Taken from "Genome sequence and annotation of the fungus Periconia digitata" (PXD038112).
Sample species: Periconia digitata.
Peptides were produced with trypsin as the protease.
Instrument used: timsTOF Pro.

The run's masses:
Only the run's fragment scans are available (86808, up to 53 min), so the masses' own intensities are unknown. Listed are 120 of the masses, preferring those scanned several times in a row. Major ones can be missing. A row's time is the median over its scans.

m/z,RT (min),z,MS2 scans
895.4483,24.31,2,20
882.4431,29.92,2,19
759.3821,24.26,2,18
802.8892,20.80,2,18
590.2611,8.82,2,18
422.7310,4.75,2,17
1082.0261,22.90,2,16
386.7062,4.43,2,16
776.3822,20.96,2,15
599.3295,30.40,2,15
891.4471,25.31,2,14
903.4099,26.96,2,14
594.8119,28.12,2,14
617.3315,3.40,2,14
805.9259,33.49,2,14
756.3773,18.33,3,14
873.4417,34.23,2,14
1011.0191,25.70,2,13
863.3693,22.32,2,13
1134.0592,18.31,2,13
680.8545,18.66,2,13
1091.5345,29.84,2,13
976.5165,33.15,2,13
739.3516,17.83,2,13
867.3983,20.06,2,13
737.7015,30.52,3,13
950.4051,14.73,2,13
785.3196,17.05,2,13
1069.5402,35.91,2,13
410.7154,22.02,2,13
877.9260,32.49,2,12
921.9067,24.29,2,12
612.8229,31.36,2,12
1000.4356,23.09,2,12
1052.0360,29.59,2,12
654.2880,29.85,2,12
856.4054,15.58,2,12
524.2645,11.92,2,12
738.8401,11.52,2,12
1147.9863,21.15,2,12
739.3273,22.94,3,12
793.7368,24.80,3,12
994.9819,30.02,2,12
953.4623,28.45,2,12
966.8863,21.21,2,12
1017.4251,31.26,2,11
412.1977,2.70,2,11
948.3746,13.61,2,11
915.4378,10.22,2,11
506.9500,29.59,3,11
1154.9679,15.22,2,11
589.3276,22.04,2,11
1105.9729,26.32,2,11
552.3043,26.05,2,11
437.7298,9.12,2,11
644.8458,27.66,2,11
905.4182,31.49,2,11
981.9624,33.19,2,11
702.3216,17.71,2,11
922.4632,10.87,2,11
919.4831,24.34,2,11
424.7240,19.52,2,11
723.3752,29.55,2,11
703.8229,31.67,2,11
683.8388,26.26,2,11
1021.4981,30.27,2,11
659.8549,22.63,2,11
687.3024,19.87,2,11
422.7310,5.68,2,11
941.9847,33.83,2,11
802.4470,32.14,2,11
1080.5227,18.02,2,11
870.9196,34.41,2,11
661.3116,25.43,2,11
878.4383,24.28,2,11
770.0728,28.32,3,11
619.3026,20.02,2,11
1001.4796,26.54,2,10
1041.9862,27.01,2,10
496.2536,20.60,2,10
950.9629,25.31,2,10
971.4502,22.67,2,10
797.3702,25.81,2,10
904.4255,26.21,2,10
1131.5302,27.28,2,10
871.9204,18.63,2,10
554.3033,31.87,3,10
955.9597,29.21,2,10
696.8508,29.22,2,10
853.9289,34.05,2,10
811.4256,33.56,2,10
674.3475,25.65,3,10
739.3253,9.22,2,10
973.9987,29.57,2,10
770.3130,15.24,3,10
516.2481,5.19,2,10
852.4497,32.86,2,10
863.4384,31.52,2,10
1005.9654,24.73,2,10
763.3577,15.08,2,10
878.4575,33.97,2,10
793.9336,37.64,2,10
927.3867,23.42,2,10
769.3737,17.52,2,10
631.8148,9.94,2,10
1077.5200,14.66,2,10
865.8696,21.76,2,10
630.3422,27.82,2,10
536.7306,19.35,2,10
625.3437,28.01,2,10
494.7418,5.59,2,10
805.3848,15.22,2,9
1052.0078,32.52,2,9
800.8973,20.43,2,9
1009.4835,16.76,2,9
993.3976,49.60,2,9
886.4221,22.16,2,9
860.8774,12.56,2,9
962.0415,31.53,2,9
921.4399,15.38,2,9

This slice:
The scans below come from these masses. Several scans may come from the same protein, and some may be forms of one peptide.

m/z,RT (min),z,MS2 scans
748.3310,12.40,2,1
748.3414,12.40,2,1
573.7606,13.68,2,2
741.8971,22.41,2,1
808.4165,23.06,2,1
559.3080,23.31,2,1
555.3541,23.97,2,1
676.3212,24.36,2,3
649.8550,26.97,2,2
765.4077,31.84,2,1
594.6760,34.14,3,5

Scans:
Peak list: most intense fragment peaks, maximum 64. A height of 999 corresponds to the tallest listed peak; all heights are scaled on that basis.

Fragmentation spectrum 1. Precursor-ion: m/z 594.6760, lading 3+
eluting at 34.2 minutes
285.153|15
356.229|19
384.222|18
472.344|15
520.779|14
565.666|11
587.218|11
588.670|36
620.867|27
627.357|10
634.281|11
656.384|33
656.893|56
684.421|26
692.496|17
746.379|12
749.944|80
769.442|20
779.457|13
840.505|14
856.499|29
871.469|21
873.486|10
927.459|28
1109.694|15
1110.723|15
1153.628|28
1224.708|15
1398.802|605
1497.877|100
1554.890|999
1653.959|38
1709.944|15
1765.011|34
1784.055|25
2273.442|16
Leading candidate: AGVGVSAMGVLRPDLIVK - very high, 99%
From: V-type proton ATPase proteolipid subunit (PDIGIT_LOCUS5733, A0A9W4XIB8)
Labelled peaks: 472.344 [y4]; 684.421 [y6]; 1109.694 [y10]; 620.867 [y11^2]; 656.384 [y12^2]; 1398.802 [y13]; 1497.877 [y14]; 1554.890 [y15]; 1653.959 [y16]; 285.153 [b4]; 384.222 [b5]; 769.442 [y15-NH3^2]; 356.229 [a5]; 588.670 [prec-H2O^3]

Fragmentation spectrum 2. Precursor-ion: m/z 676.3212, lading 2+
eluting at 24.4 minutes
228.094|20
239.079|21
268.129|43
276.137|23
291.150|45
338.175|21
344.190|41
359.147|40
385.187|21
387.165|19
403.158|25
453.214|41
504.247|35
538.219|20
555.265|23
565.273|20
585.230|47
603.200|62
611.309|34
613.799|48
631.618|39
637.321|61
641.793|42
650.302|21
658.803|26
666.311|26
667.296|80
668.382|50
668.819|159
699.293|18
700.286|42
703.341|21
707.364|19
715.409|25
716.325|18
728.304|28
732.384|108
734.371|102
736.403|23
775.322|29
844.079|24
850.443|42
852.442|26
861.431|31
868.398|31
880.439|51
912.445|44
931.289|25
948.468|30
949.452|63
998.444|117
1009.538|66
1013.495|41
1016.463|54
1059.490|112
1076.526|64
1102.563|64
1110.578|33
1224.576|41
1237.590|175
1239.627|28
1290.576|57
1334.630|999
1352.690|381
Leading candidate: QFQSEIDTLDR - high, 90%
From: Structural maintenance of chromosomes protein (PDIGIT_LOCUS10908, A0A9W4UJJ2)
Labelled peaks: 732.384 [y6]; 861.431 [y7]; 948.468 [y8]; 1076.526 [y9]; 276.137 [b2]; 1059.490 [y9-NH3]; 387.165 [b3-NH3]; 716.325 [b6-NH3]

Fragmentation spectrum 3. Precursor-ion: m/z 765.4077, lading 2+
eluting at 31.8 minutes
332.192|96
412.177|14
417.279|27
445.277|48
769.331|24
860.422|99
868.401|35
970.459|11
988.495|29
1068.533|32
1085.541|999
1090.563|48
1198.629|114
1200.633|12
Leading candidate: AFLIPQGEVEEVAK - high, 90%
From: Structural maintenance of chromosomes protein (PDIGIT_LOCUS10908, A0A9W4UJJ2)
Labelled peaks: 860.422 [y8]; 988.495 [y9]; 1085.541 [y10]; 1198.629 [y11]; 332.192 [b3]; 445.277 [b4]; 970.459 [y9-H2O]; 1068.533 [y10-NH3]; 412.177 [int. PQGE]

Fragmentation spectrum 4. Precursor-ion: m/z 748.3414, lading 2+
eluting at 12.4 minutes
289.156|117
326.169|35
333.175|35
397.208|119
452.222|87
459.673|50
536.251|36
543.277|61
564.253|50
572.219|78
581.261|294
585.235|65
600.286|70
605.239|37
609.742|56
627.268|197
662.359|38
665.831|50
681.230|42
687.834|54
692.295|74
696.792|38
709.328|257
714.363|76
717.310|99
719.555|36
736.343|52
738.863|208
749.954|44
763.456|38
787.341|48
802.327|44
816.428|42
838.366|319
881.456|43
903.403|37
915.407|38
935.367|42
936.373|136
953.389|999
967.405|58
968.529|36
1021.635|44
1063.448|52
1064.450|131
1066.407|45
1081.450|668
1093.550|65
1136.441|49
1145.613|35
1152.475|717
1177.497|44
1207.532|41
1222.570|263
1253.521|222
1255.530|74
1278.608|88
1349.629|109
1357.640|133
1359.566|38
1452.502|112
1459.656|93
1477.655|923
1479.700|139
Leading candidate: ELTAQDEQEYNR - high, 90%
From: Structural maintenance of chromosomes protein (PDIGIT_LOCUS10908, A0A9W4UJJ2)
Labelled peaks: 289.156 [y2]; 452.222 [y3]; 581.261 [y4]; 709.328 [y5]; 838.366 [y6]; 953.389 [y7]; 1081.450 [y8]; 1152.475 [y9]; 1253.521 [y10]; 627.268 [y10^2]; 543.277 [b5]; 787.341 [b7]; 915.407 [b8]; 1207.532 [b10]; 692.295 [y5-NH3]; 935.367 [y7-H2O]; 936.373 [y7-NH3]; 1063.448 [y8-H2O]; 326.169 [b3-H2O]; 397.208 [b4-H2O]

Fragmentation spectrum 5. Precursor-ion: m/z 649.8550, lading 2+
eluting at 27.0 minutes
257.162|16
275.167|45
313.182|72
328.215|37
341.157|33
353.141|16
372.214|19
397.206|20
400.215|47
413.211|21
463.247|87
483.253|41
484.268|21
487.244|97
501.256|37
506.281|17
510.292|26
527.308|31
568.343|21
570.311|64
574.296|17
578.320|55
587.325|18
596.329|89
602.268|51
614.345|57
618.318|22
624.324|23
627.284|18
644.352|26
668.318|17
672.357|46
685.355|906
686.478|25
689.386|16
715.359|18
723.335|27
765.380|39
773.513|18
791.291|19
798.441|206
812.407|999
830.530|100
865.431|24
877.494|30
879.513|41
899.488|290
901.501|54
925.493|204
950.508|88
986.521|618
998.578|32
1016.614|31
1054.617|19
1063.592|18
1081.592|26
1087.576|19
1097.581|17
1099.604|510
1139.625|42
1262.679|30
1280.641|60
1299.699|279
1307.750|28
Leading candidate: AQLSTLPNLDAR - high, 90%
From: Structural maintenance of chromosomes protein (PDIGIT_LOCUS10908, A0A9W4UJJ2)
Labelled peaks: 685.355 [y6]; 798.441 [y7]; 899.488 [y8]; 986.521 [y9]; 1099.604 [y10]; 313.182 [b3]; 400.215 [b4]; 501.256 [b5]; 614.345 [b6]; 1081.592 [y10-H2O]; 483.253 [b5-H2O]; 596.329 [b6-H2O]

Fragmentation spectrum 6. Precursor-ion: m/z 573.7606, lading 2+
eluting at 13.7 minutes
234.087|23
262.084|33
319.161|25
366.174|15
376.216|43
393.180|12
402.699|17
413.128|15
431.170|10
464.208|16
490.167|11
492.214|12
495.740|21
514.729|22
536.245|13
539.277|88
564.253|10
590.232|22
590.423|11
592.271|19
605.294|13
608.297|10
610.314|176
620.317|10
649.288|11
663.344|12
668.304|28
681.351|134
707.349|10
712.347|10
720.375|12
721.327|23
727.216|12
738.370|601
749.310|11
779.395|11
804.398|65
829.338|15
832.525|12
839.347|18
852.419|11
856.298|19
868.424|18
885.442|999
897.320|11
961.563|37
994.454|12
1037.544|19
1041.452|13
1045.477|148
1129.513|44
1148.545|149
Leading candidate: TC[+57.0215]FGAAYGTAK - very high, 99%
From: V-type proton ATPase proteolipid subunit (PDIGIT_LOCUS5733, A0A9W4XIB8)
Labelled peaks: 376.216 [y4]; 539.277 [y5]; 610.314 [y6]; 681.351 [y7]; 738.370 [y8]; 885.442 [y9]; 1045.477 [y10]; 262.084 [b2]; 663.344 [y7-H2O]; 868.424 [y9-NH3]; 514.729 [y10-NH3^2]; 590.232 [b6-H2O]; 234.087 [a2]

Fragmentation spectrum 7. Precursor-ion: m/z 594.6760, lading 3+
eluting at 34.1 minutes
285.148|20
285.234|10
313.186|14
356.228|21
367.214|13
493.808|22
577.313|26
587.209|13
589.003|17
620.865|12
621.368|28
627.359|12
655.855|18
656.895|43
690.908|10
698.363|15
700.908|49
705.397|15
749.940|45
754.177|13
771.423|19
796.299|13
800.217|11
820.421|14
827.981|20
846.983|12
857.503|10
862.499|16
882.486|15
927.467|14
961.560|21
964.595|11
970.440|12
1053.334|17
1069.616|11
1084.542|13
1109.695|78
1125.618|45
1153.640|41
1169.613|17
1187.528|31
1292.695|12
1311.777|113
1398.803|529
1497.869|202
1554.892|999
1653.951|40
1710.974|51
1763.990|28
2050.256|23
Same precursor as scan 1 and at about the same time. The peaks in common include scan 1's b4, y10, y11^2, y13, y14, y15 and y16.
Leading candidate: AGVGVSAMGVLRPDLIVK - very high, 99%
From: V-type proton ATPase proteolipid subunit (PDIGIT_LOCUS5733, A0A9W4XIB8)
Labelled peaks: 1109.695 [y10]; 620.865 [y11^2]; 1311.777 [y12]; 1398.803 [y13]; 1497.869 [y14]; 1554.892 [y15]; 1653.951 [y16]; 1710.974 [y17]; 285.148 [b4]; 655.855 [b14^2]; 690.908 [y13-H2O^2]; 846.983 [y17-H2O^2]; 589.003 [prec-NH3^3]; 313.186 [int. GVGV]

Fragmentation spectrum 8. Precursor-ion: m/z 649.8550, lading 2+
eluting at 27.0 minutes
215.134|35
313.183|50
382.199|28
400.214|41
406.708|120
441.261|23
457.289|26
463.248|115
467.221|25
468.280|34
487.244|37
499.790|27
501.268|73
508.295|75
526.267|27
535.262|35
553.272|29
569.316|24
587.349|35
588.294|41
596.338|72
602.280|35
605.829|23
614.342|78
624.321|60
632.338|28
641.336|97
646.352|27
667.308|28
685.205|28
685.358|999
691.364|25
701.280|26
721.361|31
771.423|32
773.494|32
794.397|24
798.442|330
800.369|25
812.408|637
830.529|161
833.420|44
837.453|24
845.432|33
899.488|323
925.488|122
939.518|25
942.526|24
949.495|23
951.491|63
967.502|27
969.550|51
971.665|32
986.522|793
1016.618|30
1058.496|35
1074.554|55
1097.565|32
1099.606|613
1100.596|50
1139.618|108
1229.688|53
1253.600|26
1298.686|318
Same precursor as scan 5 and at about the same time. Recurring here: scan 5's b4, b5, b6, y6, y7, y8, y9 and y10.
Leading candidate: AQLSTLPNLDAR - high, 90%
From: Structural maintenance of chromosomes protein (PDIGIT_LOCUS10908, A0A9W4UJJ2)
Labelled peaks: 685.358 [y6]; 798.442 [y7]; 899.488 [y8]; 986.522 [y9]; 1099.606 [y10]; 313.183 [b3]; 400.214 [b4]; 501.268 [b5]; 614.342 [b6]; 605.829 [y11-NH3^2]; 382.199 [b4-H2O]; 596.338 [b6-H2O]; 641.336 [prec-NH3^2]

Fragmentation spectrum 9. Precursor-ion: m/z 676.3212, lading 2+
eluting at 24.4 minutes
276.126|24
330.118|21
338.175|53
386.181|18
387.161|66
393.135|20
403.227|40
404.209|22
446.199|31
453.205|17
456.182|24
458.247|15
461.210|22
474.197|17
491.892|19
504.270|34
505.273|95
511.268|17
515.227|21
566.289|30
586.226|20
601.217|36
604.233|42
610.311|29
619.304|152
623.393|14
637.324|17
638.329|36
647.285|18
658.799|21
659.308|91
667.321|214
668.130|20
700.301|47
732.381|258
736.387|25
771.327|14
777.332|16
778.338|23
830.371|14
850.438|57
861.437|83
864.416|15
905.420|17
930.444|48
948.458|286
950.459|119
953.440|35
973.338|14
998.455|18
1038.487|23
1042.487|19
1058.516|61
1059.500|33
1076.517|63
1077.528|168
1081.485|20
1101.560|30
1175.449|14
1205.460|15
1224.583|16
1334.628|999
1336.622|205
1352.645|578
The same precursor as scan 2 and at about the same time. The peaks in common include that scan's y6, y7, y8 and y9.
Leading candidate: QFQSEIDTLDR - very high, 99%
From: Structural maintenance of chromosomes protein (PDIGIT_LOCUS10908, A0A9W4UJJ2)
Labelled peaks: 403.227 [y3]; 504.270 [y4]; 619.304 [y5]; 732.381 [y6]; 861.437 [y7]; 948.458 [y8]; 1076.517 [y9]; 930.444 [y8-H2O]; 1058.516 [y9-H2O]; 1059.500 [y9-NH3]; 386.181 [b3-H2O]; 387.161 [b3-NH3]; 474.197 [b4-NH3]; 830.371 [b7-H2O]; 667.321 [prec-H2O^2]

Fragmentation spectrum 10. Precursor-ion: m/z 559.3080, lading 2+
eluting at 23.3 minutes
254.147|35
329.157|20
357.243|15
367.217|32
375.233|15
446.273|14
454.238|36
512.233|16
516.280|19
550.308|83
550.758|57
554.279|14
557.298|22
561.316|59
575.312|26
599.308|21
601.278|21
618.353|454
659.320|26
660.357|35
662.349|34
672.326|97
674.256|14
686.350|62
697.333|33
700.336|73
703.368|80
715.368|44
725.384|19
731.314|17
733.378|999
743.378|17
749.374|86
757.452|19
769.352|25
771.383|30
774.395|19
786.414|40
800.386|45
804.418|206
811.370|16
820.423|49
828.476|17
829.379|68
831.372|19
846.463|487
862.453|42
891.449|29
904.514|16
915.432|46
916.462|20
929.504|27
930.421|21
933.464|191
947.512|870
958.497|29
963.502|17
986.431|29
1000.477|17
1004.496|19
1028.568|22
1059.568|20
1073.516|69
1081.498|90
Leading candidate: AVTLDGSVISR - very high, 99%
From: Structural maintenance of chromosomes protein (PDIGIT_LOCUS10908, A0A9W4UJJ2)
Labelled peaks: 375.233 [y3]; 618.353 [y6]; 733.378 [y7]; 846.463 [y8]; 947.512 [y9]; 715.368 [y7-H2O]; 929.504 [y9-H2O]; 1028.568 [y10-H2O]; 254.147 [b3-H2O]; 725.384 [b8-H2O]; 550.308 [prec-H2O^2]
Probably co-isolated: DAETQEWLK/2 at m/z 560.27, with 446.273 [y3]; 575.312 [y4]; 674.256 [b6]; 804.418 [y6]; 933.464 [y7]; 1004.496 [y8]

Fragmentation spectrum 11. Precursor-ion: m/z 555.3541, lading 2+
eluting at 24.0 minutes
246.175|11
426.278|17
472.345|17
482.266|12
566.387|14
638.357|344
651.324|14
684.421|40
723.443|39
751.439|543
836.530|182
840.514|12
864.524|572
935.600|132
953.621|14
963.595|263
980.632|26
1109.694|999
Leading candidate: GVLRPDLIVK - very high, 99%
From: V-type proton ATPase proteolipid subunit (PDIGIT_LOCUS5733, A0A9W4XIB8)
Labelled peaks: 246.175 [y2]; 472.345 [y4]; 684.421 [y6]; 840.514 [y7]; 426.278 [b4]; 638.357 [b6]; 751.439 [b7]; 864.524 [b8]; 963.595 [b9]; 935.600 [y8-H2O]; 723.443 [a7]; 836.530 [a8]; 1109.694 [prec]; 482.266 [int. LRPD]

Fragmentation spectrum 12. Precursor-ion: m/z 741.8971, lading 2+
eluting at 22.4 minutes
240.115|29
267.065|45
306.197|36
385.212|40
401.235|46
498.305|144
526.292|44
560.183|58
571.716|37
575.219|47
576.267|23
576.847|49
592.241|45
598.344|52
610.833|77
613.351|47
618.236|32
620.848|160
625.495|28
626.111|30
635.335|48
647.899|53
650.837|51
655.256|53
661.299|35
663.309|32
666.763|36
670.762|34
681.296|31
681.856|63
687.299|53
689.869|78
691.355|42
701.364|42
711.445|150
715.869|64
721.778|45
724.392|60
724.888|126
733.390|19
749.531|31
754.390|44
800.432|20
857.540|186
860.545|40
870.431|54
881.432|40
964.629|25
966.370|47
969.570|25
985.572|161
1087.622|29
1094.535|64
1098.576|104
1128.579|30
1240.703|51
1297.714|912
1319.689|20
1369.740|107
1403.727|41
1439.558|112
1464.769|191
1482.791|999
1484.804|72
Leading candidate: NAGPGTQFIVITHK - high, 90%
From: Structural maintenance of chromosomes protein (PDIGIT_LOCUS10908, A0A9W4UJJ2)
Labelled peaks: 385.212 [y3]; 498.305 [y4]; 857.540 [y7]; 985.572 [y8]; 1240.703 [y11]; 620.848 [y11^2]; 1297.714 [y12]; 1098.576 [b11]; 1319.689 [b13-NH3]; 733.390 [prec-NH3^2]; 1482.791 [prec]

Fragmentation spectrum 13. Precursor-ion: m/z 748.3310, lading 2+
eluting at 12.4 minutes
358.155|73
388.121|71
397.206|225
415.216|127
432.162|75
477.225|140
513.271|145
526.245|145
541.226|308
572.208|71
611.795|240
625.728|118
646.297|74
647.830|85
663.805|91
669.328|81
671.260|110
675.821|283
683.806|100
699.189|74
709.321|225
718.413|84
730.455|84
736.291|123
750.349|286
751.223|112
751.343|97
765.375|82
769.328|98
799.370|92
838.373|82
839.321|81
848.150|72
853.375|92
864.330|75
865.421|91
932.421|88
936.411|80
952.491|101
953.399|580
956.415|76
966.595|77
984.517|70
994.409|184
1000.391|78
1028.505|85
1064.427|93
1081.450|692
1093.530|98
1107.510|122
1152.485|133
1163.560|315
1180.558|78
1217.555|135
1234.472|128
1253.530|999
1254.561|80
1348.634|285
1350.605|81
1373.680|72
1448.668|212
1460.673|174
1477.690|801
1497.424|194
Same precursor as scan 4 and at about the same time. Shared peaks include that scan's y5, y6, y7, y8, y9 and y10.
Leading candidate: ELTAQDEQEYNR - very high, 99%
From: Structural maintenance of chromosomes protein (PDIGIT_LOCUS10908, A0A9W4UJJ2)
Labelled peaks: 709.321 [y5]; 838.373 [y6]; 953.399 [y7]; 1081.450 [y8]; 541.226 [y8^2]; 1152.485 [y9]; 1253.530 [y10]; 683.806 [y11^2]; 415.216 [b4]; 1064.427 [y8-NH3]; 397.206 [b4-H2O]; 526.245 [b5-NH3]; 769.328 [b7-H2O]

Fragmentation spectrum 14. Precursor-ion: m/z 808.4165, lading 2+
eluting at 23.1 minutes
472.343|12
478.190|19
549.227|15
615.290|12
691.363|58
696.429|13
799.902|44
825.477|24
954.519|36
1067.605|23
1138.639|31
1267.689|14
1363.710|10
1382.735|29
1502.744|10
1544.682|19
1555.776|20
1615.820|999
Leading candidate: AYNEALEEHSILVK - very high, 99%
From: Structural maintenance of chromosomes protein (PDIGIT_LOCUS10908, A0A9W4UJJ2)
Labelled peaks: 472.343 [y4]; 696.429 [y6]; 825.477 [y7]; 954.519 [y8]; 1067.605 [y9]; 1138.639 [y10]; 1267.689 [y11]; 691.363 [y12^2]; 478.190 [b4]; 549.227 [b5]; 1363.710 [y12-H2O]; 799.902 [prec-NH3^2]; 1615.820 [prec]

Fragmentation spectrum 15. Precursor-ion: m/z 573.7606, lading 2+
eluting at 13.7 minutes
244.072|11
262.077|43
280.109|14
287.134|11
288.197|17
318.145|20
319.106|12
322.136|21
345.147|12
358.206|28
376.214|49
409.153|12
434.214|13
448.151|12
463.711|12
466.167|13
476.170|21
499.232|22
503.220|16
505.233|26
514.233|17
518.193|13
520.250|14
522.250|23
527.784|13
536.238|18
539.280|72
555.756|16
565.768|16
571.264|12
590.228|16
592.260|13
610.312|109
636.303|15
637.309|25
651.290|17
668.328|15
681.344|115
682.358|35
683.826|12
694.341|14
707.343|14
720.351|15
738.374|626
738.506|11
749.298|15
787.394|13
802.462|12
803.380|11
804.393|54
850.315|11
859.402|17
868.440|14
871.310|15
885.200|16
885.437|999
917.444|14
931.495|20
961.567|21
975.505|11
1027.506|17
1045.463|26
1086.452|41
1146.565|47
The same precursor as scan 6 and at about the same time. Recurring here: that scan's y4, y5, y6, y7, y8, y9 and y10.
Leading candidate: TC[+57.0215]FGAAYGTAK - very high, 99%
From: V-type proton ATPase proteolipid subunit (PDIGIT_LOCUS5733, A0A9W4XIB8)
Labelled peaks: 376.214 [y4]; 539.280 [y5]; 610.312 [y6]; 681.344 [y7]; 738.374 [y8]; 885.437 [y9]; 1045.463 [y10]; 409.153 [b3]; 466.167 [b4]; 358.206 [y4-H2O]; 522.250 [y5-NH3]; 720.351 [y8-H2O]; 434.214 [y9-H2O^2]; 514.233 [y10-H2O^2]; 244.072 [b2-H2O]; 448.151 [b4-H2O]; 590.228 [b6-H2O]; 322.136 [int. YGT]

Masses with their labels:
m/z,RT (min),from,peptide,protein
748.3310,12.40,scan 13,ELTAQDEQEYNR,Structural maintenance of chromosomes protein (A0A9W4UJJ2)
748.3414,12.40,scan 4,ELTAQDEQEYNR,Structural maintenance of chromosomes protein (A0A9W4UJJ2)
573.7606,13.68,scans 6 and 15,TC[+57.0215]FGAAYGTAK,V-type proton ATPase proteolipid subunit (A0A9W4XIB8)
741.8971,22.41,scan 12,NAGPGTQFIVITHK,Structural maintenance of chromosomes protein (A0A9W4UJJ2)
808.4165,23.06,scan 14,AYNEALEEHSILVK,Structural maintenance of chromosomes protein (A0A9W4UJJ2)
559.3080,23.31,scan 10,AVTLDGSVISR,Structural maintenance of chromosomes protein (A0A9W4UJJ2)
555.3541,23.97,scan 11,GVLRPDLIVK,V-type proton ATPase proteolipid subunit (A0A9W4XIB8)
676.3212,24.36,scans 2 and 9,QFQSEIDTLDR,Structural maintenance of chromosomes protein (A0A9W4UJJ2)
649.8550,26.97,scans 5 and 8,AQLSTLPNLDAR,Structural maintenance of chromosomes protein (A0A9W4UJJ2)
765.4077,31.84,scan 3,AFLIPQGEVEEVAK,Structural maintenance of chromosomes protein (A0A9W4UJJ2)
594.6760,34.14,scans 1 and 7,AGVGVSAMGVLRPDLIVK,V-type proton ATPase proteolipid subunit (A0A9W4XIB8)

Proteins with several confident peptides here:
- Scans 1, 6, 7, 11 and 15: 3 peptides of V-type proton ATPase proteolipid subunit (PDIGIT_LOCUS5733, A0A9W4XIB8). These scans cover residues 26-54 of its 163 residues.
- Scans 2, 3, 4, 5, 8, 9, 10, 12, 13 and 14: 7 peptides of Structural maintenance of chromosomes protein (PDIGIT_LOCUS10908, A0A9W4UJJ2). These scans cover residues 150-163, 166-179, 398-409, 672-682, 718-729, 749-759 and 1237-1250 of its 1283 residues.